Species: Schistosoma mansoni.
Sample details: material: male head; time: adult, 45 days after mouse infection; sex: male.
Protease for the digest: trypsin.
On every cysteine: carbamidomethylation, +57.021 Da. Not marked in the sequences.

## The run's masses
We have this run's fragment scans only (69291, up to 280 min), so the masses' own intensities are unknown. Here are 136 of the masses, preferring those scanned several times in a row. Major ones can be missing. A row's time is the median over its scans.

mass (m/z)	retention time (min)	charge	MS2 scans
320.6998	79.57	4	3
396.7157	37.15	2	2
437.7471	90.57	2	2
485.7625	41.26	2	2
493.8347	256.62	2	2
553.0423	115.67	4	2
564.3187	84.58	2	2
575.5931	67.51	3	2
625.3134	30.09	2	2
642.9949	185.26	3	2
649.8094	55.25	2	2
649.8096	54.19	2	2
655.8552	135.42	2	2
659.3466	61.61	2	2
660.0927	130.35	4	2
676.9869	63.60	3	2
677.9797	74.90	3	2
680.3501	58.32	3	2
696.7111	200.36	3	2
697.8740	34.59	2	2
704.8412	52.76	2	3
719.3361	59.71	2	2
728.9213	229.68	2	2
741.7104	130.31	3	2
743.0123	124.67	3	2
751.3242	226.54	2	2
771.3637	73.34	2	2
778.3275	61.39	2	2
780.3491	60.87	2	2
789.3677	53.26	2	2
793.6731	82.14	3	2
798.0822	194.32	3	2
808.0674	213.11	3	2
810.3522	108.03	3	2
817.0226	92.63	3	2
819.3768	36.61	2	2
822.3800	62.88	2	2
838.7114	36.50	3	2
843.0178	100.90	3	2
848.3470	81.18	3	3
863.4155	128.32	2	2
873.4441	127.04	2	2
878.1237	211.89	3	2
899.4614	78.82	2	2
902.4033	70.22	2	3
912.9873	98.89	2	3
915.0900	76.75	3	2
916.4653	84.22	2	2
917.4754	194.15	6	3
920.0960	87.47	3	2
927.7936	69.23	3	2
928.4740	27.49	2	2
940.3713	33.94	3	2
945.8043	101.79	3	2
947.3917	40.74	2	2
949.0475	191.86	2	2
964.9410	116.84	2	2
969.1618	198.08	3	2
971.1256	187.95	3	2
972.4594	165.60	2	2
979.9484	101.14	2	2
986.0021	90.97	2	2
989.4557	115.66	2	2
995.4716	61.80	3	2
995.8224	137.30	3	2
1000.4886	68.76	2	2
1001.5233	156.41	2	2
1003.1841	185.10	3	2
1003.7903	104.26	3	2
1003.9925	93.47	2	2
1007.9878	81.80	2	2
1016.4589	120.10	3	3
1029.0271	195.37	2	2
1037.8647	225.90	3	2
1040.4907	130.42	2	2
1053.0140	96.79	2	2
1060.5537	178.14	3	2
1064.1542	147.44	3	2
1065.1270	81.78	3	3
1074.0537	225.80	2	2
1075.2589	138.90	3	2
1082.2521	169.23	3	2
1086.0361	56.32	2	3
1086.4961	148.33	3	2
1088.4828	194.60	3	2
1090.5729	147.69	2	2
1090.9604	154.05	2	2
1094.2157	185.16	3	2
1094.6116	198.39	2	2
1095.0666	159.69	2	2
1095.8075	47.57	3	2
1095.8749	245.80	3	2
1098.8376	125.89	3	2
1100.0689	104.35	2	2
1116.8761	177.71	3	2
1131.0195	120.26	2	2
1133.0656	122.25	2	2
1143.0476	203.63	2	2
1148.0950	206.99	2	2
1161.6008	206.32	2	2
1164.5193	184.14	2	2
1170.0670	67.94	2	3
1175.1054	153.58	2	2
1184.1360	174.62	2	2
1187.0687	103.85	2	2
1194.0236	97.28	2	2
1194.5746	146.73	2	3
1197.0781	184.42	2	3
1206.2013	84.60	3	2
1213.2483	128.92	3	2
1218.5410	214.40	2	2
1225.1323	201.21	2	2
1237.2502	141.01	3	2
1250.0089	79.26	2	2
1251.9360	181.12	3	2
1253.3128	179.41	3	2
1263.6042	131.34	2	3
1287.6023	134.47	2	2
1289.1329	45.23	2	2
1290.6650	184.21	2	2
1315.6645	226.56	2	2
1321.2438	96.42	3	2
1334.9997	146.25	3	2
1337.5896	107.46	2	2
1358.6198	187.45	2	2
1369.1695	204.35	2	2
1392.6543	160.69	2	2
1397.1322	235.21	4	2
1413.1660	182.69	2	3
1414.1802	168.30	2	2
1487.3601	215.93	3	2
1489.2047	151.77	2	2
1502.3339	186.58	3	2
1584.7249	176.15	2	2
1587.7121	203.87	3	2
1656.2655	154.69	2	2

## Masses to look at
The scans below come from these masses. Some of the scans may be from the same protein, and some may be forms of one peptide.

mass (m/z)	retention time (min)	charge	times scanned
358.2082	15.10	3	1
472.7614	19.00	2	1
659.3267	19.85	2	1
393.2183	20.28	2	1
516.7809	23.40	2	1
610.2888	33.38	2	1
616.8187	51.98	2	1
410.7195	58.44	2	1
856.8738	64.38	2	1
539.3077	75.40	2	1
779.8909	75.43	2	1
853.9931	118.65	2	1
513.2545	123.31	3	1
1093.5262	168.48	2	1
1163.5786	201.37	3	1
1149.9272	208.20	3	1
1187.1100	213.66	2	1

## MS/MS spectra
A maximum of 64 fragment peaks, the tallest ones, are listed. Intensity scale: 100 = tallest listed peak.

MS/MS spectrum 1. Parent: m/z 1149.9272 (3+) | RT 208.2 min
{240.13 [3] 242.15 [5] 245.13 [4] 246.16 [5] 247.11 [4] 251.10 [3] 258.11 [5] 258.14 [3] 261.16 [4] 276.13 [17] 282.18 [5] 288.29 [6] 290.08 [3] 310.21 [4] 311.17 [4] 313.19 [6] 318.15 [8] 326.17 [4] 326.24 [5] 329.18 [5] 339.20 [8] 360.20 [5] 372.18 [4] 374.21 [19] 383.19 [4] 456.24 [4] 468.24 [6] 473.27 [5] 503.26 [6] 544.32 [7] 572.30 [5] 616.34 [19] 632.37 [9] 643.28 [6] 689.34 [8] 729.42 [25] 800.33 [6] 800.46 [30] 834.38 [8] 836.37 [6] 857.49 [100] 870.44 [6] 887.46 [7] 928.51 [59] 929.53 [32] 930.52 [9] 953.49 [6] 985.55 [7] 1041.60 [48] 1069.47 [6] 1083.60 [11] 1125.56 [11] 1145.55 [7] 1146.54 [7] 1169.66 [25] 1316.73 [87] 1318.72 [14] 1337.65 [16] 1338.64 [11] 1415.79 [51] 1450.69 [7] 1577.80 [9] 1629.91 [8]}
Assignment: VIPYCM[Oxidation]ELTTLSHSGEVRSLAIESLTHIFK (confidence 60%); or anything else (confidence 40%)
Fragment matches:
544.32 y4
310.21 b3
473.27 b4
1337.65 b11
1145.55 b20++
1577.80 b28++

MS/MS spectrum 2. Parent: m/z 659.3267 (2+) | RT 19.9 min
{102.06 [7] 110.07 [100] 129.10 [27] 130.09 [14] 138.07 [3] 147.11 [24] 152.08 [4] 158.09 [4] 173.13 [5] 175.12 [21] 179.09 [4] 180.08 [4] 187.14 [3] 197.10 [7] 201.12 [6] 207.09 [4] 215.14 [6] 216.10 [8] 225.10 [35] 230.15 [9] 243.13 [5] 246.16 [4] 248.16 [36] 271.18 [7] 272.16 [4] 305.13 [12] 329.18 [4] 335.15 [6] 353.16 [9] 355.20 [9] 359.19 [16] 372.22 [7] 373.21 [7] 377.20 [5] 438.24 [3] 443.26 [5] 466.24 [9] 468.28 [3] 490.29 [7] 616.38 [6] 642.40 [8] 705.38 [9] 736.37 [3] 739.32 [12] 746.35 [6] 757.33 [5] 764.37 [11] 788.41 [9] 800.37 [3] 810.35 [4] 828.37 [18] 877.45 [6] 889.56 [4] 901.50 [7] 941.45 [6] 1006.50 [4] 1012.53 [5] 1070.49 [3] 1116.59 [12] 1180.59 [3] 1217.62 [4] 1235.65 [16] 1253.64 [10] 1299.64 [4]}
Assignment: HSQLM[Oxidation]SGALETK (confidence 99%)
Fragment matches:
147.11 y1
248.16 y2
377.20 y3
490.29 y4
705.38 y7
1180.59 y11
225.10 b2
353.16 b3
466.24 b4
757.33 b7
828.37 b8
941.45 b9
1070.49 b10
129.10 y1-H2O
130.09 y1-NH3
230.15 y2-H2O
359.19 y3-H2O
788.41 y8-CH4SO
901.50 y9-CH4SO
1116.59 y11-CH4SO
207.09 b2-H2O
335.15 b3-H2O
739.32 b7-H2O
764.37 b8-CH4SO
810.35 b8-H2O
877.45 b9-CH4SO
1006.50 b10-CH4SO
197.10 a2
438.24 a4
800.37 a8
215.14 LE-CO internal
216.10 SQ internal
243.13 LE internal
329.18 SQL internal
102.06 immonium E
110.07 immonium H

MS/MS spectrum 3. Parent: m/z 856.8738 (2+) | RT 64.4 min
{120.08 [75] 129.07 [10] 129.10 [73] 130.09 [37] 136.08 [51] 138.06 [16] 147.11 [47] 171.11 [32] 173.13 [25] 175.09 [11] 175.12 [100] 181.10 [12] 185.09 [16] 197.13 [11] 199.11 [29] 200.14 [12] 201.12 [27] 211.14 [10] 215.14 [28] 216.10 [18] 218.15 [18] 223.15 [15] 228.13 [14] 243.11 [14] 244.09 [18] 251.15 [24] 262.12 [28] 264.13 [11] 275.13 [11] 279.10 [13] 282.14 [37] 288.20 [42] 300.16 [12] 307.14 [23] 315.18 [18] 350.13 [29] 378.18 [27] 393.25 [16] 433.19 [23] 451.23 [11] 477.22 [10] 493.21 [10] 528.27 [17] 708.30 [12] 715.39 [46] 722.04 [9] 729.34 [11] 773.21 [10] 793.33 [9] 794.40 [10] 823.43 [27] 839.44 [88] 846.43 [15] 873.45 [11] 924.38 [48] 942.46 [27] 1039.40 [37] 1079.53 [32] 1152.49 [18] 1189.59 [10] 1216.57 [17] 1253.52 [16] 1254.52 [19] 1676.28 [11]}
Assignment: FNPTTLDSENTDACK (confidence 99%)
Fragment matches:
147.11 y1
307.14 y2
378.18 y3
493.21 y4
708.30 y6
924.38 y8
1039.40 y9
1152.49 y10
1253.52 y11
262.12 b2
129.10 y1-H2O
130.09 y1-NH3
282.14 PTT-H2O internal
300.16 PTT internal
528.27 PTTLD internal
120.08 immonium F
1254.52 y11 13C

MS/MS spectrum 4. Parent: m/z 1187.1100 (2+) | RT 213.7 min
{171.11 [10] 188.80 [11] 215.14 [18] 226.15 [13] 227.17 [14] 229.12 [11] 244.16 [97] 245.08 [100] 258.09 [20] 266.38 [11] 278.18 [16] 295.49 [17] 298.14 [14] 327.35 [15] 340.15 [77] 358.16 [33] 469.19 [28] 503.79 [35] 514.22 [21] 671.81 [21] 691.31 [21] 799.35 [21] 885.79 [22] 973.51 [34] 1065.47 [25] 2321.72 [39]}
Assignment: none found

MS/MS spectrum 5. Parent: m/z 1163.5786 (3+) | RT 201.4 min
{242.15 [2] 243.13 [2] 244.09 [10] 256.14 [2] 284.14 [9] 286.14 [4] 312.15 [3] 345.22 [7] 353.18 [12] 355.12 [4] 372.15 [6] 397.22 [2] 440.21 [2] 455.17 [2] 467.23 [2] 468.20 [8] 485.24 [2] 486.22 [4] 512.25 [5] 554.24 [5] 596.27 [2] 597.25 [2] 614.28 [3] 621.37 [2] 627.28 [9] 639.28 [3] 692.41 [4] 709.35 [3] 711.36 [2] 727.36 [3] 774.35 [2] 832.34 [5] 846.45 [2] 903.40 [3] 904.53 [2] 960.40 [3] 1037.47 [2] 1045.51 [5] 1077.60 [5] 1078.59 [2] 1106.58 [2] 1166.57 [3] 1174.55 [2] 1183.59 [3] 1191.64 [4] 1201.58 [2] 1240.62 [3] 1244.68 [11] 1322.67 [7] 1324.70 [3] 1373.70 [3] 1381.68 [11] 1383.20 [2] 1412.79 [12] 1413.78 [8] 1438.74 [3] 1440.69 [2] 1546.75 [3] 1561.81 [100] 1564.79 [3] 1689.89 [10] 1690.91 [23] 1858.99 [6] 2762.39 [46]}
Assignment: ELQDQIPWLDDFEGIKPCLNASNIAYIGLR (confidence 90%)
Fragment matches:
345.22 y3
621.37 y5
692.41 y6
1077.60 y10
1191.64 y11
1561.81 y14
1689.89 y15
1183.59 y21++
2762.39 y24
1381.68 y24++
243.13 b2
486.22 b4
614.28 b5
727.36 b6
353.18 b3-H2O
468.20 b4-H2O
596.27 b5-H2O
597.25 b5-NH3
709.35 b6-H2O
244.09 QD internal
256.14 PW-CO internal
284.14 PW internal
372.15 QDQ internal
397.22 IPW internal
512.25 PWLD internal
627.28 PWLDD internal
774.35 PWLDDF internal

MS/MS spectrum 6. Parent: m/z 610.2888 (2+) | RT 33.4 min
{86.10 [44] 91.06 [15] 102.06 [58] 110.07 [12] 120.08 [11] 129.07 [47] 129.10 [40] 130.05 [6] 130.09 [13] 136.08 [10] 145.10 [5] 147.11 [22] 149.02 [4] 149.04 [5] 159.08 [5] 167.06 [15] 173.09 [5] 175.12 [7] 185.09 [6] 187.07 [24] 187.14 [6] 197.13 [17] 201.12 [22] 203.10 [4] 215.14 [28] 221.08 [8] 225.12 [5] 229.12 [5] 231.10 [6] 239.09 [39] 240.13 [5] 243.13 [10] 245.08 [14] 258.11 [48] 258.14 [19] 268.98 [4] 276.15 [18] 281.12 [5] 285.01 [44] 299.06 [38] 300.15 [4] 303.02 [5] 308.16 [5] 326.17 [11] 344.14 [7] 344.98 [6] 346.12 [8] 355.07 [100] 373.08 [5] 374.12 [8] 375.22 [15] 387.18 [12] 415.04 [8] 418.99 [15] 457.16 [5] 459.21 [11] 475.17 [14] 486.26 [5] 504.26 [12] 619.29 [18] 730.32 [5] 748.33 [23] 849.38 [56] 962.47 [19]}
Assignment: AGELTEDEVEK (confidence 99%)
Fragment matches:
147.11 y1
276.15 y2
375.22 y3
504.26 y4
619.29 y5
748.33 y6
849.38 y7
962.47 y8
129.07 b2
258.11 b3
129.10 y1-H2O
130.09 y1-NH3
258.14 y2-H2O
486.26 y4-H2O
730.32 y6-H2O
300.15 GEL internal
344.14 DEV internal
346.12 TED internal
374.12 EDE internal
475.17 TEDE internal
86.10 immonium L/I
102.06 immonium E

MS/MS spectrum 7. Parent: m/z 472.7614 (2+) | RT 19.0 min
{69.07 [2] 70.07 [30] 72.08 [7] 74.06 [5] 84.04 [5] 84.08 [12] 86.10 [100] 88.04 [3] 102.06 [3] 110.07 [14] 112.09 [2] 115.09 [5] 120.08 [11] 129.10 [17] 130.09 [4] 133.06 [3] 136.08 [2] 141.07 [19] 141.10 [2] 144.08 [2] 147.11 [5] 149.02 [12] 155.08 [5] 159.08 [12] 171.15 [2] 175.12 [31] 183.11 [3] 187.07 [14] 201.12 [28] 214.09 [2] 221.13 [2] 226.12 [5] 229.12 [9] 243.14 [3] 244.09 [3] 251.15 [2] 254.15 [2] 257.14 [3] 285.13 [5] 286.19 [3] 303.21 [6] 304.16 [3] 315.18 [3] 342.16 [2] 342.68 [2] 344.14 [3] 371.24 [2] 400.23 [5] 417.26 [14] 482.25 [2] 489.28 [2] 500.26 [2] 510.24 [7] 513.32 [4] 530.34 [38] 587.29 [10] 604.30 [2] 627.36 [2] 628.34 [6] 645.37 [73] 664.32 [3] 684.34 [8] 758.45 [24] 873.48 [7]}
Assignment: ADIDLNKR (confidence 99%)
Fragment matches:
175.12 y1
303.21 y2
417.26 y3
530.34 y4
645.37 y5
758.45 y6
873.48 y7
187.07 b2
286.19 y2-NH3
400.23 y3-NH3
513.32 y4-NH3
627.36 y5-H2O
628.34 y5-NH3
159.08 a2
201.12 DI-CO internal
229.12 DI internal
243.14 NK internal
344.14 DID internal
84.08 immonium K-NH3
86.10 immonium L/I
88.04 immonium D
112.09 immonium R-NH3

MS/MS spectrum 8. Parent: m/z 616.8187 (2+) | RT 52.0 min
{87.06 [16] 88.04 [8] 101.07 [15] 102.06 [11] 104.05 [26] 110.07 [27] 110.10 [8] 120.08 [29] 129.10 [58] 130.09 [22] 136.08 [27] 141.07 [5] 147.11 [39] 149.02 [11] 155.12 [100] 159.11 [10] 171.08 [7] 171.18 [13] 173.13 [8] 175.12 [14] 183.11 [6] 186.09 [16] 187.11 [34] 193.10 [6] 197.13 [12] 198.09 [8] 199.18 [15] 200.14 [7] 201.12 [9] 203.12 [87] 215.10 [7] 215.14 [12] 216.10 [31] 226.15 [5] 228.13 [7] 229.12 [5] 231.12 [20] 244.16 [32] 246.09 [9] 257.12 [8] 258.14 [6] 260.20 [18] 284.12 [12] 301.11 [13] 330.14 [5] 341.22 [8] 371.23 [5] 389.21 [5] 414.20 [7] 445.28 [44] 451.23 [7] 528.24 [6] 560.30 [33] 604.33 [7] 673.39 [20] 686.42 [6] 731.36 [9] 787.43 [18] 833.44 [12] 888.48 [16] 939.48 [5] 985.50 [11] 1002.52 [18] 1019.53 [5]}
Assignment: VMNTNIDGQLK (confidence 99%)
Fragment matches:
147.11 y1
260.20 y2
445.28 y4
560.30 y5
673.39 y6
787.43 y7
888.48 y8
1002.52 y9
231.12 b2
129.10 y1-H2O
130.09 y1-NH3
371.23 y3-NH3
985.50 y9-NH3
203.12 a2
301.11 DGQ internal
330.14 NTN internal
414.20 IDGQ internal
87.06 immonium N
88.04 immonium D
101.07 immonium Q
104.05 immonium M

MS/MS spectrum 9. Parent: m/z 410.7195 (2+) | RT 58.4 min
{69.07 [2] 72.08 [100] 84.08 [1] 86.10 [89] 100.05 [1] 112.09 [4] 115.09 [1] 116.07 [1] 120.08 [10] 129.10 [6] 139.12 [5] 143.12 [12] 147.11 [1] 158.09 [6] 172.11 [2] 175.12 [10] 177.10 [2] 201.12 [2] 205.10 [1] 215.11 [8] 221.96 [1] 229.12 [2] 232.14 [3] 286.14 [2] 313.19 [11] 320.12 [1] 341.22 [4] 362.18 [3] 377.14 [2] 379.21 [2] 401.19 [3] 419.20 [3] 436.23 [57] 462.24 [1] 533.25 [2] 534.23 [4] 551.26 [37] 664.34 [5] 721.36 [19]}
Assignment: unknown

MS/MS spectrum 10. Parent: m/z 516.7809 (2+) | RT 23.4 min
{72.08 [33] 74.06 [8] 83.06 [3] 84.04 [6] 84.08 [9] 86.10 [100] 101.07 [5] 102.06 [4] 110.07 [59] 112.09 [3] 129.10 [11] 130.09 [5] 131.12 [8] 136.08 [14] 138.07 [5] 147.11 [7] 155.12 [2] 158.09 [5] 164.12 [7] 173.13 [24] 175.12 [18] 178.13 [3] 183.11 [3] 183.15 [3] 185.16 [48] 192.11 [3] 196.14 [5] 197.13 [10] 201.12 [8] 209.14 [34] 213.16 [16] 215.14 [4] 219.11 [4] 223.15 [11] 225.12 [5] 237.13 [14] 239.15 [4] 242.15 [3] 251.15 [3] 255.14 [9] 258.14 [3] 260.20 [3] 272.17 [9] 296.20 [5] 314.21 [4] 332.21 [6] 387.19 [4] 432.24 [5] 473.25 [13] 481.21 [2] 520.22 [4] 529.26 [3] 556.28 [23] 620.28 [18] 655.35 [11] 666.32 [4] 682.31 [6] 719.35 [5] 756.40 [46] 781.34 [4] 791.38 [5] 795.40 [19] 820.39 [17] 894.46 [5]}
Assignment: LVTVM[Oxidation]SNPR (confidence 99%)
Fragment matches:
175.12 y1
272.17 y2
473.25 y4
620.28 y5
719.35 y6
820.39 y7
213.16 b2
314.21 b3
158.09 y1-NH3
255.14 y2-NH3
556.28 y5-CH4SO
655.35 y6-CH4SO
756.40 y7-CH4SO
296.20 b3-H2O
185.16 a2
72.08 immonium V
74.06 immonium T
86.10 immonium L/I
112.09 immonium R-NH3

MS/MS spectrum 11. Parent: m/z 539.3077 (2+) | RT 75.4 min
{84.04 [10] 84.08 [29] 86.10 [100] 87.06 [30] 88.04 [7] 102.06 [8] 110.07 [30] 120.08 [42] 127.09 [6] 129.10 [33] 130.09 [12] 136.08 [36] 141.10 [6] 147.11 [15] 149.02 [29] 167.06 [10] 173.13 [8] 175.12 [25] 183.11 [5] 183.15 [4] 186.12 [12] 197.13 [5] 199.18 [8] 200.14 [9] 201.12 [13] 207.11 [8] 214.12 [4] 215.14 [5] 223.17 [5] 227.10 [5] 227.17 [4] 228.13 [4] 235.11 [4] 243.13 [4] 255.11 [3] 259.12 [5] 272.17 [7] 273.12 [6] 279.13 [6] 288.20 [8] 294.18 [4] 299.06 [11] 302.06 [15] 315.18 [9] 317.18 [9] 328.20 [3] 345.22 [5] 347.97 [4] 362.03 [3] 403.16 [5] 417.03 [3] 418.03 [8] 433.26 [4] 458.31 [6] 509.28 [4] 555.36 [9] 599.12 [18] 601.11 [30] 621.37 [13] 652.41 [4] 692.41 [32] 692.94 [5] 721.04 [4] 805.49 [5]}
Compared with scan 5, the neutral mass is about 2411.11 Da lighter. Recurring here: scan 5's y3, y5 and y6.
Assignment: ASNIAYIGLR (confidence 99%)
Fragment matches:
175.12 y1
288.20 y2
345.22 y3
458.31 y4
621.37 y5
692.41 y6
805.49 y7
273.12 b3
328.20 y3-NH3
255.11 b3-H2O
86.10 immonium L/I
87.06 immonium N
136.08 immonium Y

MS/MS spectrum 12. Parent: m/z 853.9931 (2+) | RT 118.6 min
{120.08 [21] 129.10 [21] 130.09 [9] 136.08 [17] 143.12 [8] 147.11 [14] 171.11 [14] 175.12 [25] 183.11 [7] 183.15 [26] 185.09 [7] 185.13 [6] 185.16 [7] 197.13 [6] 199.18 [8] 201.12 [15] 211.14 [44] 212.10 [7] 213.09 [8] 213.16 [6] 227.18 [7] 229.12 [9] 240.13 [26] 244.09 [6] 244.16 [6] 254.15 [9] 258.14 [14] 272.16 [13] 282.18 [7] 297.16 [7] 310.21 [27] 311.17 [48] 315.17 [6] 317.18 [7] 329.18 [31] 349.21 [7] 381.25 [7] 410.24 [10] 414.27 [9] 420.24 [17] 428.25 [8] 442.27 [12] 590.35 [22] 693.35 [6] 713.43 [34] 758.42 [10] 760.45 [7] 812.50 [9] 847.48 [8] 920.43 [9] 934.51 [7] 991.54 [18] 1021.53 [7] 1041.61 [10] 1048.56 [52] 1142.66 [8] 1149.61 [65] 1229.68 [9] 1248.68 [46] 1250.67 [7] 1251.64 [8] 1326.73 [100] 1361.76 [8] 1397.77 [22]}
Assignment: PLVAPSTGTAVPGGLTLR (confidence 99%)
Fragment matches:
175.12 y1
713.43 y7
812.50 y8
442.27 y9++
1041.61 y11
1142.66 y12
1229.68 y13
1326.73 y14
1397.77 y15
211.14 b2
310.21 b3
381.25 b4
183.15 a2
212.10 PGG internal
254.15 VPG internal
272.16 TAV internal
311.17 VPGG internal
329.18 GTAV internal

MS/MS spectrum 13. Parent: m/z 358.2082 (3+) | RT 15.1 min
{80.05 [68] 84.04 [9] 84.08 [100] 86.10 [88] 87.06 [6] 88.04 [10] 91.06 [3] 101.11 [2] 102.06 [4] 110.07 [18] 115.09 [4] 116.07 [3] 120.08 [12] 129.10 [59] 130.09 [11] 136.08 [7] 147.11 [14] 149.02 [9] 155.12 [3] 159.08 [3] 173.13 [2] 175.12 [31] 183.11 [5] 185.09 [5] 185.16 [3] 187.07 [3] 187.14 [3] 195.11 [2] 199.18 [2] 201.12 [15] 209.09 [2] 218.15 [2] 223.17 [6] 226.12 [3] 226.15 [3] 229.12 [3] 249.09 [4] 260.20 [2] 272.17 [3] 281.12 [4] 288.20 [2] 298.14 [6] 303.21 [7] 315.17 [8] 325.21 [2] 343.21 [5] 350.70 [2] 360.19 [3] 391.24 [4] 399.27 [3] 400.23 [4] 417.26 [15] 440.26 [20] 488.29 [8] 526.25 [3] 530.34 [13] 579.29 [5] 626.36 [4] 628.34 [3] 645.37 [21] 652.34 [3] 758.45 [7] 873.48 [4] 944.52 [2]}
Compared with scan 7, the neutral mass is about 128.09 Da heavier. Recurring here: that scan's y1, y2, y3, y4, y5, y6 and y7. Moved by the same mass: that scan's b2 to 315.17 (b3 here).
Assignment: KADIDLNKR (confidence 99%)
Fragment matches:
175.12 y1
303.21 y2
417.26 y3
530.34 y4
645.37 y5
758.45 y6
873.48 y7
944.52 y8
315.17 b3
400.23 y3-NH3
628.34 y5-NH3
183.11 b2-NH3
298.14 b3-NH3
526.25 b5-NH3
101.11 a1
84.08 immonium K-NH3
86.10 immonium L/I
87.06 immonium N
88.04 immonium D

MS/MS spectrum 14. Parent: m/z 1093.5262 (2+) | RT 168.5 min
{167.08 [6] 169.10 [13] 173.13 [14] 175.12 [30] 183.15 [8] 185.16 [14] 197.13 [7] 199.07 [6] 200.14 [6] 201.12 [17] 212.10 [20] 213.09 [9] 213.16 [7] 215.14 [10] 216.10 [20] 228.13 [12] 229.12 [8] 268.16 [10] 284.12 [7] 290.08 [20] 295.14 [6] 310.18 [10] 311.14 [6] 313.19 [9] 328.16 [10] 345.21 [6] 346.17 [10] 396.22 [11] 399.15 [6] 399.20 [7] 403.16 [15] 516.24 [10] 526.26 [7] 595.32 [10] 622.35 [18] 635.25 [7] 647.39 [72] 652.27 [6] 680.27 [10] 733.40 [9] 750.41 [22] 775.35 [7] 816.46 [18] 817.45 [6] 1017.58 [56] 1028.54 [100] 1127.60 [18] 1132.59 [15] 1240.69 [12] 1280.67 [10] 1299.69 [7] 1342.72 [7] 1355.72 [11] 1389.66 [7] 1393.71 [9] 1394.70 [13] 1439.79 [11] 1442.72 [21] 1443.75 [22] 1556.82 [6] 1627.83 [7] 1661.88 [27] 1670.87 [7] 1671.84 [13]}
Assignment: GGYCELLNFDPAVQAQLYK (confidence 90%)
Fragment matches:
310.18 y2
622.35 y5
750.41 y6
1017.58 y9
1132.59 y10
1393.71 y12
680.27 b6
733.40 y6-NH3
775.35 b7-H2O
652.27 a6

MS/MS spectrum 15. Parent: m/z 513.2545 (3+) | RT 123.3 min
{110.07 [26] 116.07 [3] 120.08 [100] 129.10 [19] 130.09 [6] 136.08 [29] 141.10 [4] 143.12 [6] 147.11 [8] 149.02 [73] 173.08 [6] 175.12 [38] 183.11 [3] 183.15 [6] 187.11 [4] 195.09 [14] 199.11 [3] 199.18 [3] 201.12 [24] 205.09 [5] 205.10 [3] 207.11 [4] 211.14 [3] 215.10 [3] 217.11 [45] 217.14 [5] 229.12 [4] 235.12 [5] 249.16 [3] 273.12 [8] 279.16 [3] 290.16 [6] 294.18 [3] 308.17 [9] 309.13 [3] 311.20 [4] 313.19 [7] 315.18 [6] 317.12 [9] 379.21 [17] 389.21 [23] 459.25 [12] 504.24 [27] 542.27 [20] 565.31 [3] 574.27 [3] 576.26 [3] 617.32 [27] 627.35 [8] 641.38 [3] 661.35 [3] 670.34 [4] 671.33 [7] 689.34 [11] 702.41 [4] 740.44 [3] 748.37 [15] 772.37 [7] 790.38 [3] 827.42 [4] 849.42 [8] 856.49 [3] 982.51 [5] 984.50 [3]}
Assignment: HGIAYFTMLDVDR (confidence 99%)
Fragment matches:
175.12 y1
389.21 y3
504.24 y4
617.32 y5
748.37 y6
849.42 y7
195.09 b2
308.17 b3
379.21 b4
542.27 b5
689.34 b6
790.38 b7
273.12 y2-NH3
290.16 b3-H2O
671.33 b6-H2O
772.37 b7-H2O
661.35 a6
187.11 DV-CO internal
201.12 LD-CO internal
215.10 DV internal
229.12 LD internal
110.07 immonium H
120.08 immonium F
136.08 immonium Y

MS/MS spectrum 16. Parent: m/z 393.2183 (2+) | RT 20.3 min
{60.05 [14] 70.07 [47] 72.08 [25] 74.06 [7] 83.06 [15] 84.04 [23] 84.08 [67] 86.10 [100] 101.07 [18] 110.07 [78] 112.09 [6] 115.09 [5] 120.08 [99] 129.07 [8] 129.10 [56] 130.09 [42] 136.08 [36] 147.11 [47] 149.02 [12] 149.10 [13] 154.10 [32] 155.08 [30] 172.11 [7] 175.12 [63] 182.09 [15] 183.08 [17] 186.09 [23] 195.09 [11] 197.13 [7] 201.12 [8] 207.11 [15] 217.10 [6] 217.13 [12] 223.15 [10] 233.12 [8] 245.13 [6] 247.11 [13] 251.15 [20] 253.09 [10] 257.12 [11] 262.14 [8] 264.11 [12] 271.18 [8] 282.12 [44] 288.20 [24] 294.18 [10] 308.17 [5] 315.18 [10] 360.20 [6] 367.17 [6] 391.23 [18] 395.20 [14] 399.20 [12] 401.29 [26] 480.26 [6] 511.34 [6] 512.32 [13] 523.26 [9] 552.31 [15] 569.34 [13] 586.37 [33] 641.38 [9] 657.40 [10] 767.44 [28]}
Assignment: SGHLPFK (confidence 99%)
Fragment matches:
147.11 y1
294.18 y2
391.23 y3
641.38 y5
282.12 b3
395.20 b4
129.10 y1-H2O
130.09 y1-NH3
264.11 b3-H2O
60.05 a1
308.17 GHL internal
70.07 immonium P
84.08 immonium K-NH3
86.10 immonium L/I
110.07 immonium H
120.08 immonium F
Further peaks fit a co-eluting peptide: QAGQLLR [z=2] - y1 175.12, b3 257.12, y2 288.20, y3 401.29, y5 586.37, y6 657.40

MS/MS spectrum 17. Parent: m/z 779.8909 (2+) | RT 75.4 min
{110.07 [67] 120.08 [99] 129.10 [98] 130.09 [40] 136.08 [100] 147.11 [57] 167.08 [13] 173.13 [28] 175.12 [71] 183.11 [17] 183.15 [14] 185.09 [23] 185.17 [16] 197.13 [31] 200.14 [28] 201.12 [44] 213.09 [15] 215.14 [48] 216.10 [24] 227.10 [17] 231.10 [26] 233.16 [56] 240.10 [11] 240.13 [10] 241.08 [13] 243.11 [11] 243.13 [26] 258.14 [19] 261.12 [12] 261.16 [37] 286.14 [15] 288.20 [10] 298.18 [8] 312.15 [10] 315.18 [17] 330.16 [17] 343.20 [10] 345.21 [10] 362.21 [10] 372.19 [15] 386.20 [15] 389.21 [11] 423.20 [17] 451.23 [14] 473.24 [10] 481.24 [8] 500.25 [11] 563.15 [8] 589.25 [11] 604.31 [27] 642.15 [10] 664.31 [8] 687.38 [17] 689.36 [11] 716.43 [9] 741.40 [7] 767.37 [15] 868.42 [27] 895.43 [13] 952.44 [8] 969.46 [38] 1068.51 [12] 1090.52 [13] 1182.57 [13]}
Assignment: FLTEVTTYSQQNK (confidence 95%)
Fragment matches:
147.11 y1
389.21 y3
604.31 y5
767.37 y6
868.42 y7
969.46 y8
1068.51 y9
261.16 b2
362.21 b3
129.10 y1-H2O
130.09 y1-NH3
372.19 y3-NH3
500.25 y4-NH3
952.44 y8-NH3
473.24 b4-H2O
233.16 a2
312.15 TEV-H2O internal
330.16 TEV internal
120.08 immonium F
136.08 immonium Y

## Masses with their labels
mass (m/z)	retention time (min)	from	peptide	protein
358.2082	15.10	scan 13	KADIDLNKR	Small ribosomal subunit protein uS13 (G4VH28)
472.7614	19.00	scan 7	ADIDLNKR	Small ribosomal subunit protein uS13 (G4VH28)
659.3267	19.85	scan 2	HSQLM[Oxidation]SGALETK	Small ribosomal subunit protein uS13 (G4VH28)
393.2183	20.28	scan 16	SGHLPFK	Arginase (Q6WVP6)
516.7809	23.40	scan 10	LVTVM[Oxidation]SNPR	Small ribosomal subunit protein uS13 (G4VH28)
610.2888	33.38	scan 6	AGELTEDEVEK	Small ribosomal subunit protein uS13 (G4VH28)
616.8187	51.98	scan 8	VMNTNIDGQLK	Small ribosomal subunit protein uS13 (G4VH28)
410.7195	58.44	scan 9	unknown	-
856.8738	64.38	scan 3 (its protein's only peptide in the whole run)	FNPTTLDSENTDACK	Phospholipase A (rests on one peptide)
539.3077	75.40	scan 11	ASNIAYIGLR	Arginase (Q6WVP6)
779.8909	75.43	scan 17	FLTEVTTYSQQNK	Rho GTPase-activating protein 68F (A0A5K4F9V7)
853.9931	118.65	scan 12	PLVAPSTGTAVPGGLTLR	Arginase (Q6WVP6)
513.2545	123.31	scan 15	HGIAYFTMLDVDR	Arginase (Q6WVP6)
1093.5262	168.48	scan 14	GGYCELLNFDPAVQAQLYK	alanine transaminase (G4VPX8)
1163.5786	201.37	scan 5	ELQDQIPWLDDFEGIKPCLNASNIAYIGLR	Arginase (Q6WVP6)
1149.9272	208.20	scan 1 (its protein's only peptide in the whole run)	VIPYCM[Oxidation]ELTTLSHSGEVRSLAIESLTHIFK (uncertain)	non-specific serine/threonine protein kinase (A0A3Q0KKM8), if the peptide is right (rests on one peptide)
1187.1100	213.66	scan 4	unknown	-

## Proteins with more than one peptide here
- Scans 2, 6, 7, 8, 10 and 13: 6 peptides of Small ribosomal subunit protein uS13 (G4VH28). These scans cover residues 15-25, 47-75 and 95-106 of its 152 residues.
- Scans 5, 11, 12, 15 and 16: 5 peptides of Arginase (Q6WVP6). These scans cover residues 181-210, 223-235, 268-285 and 338-344 of its 364 residues.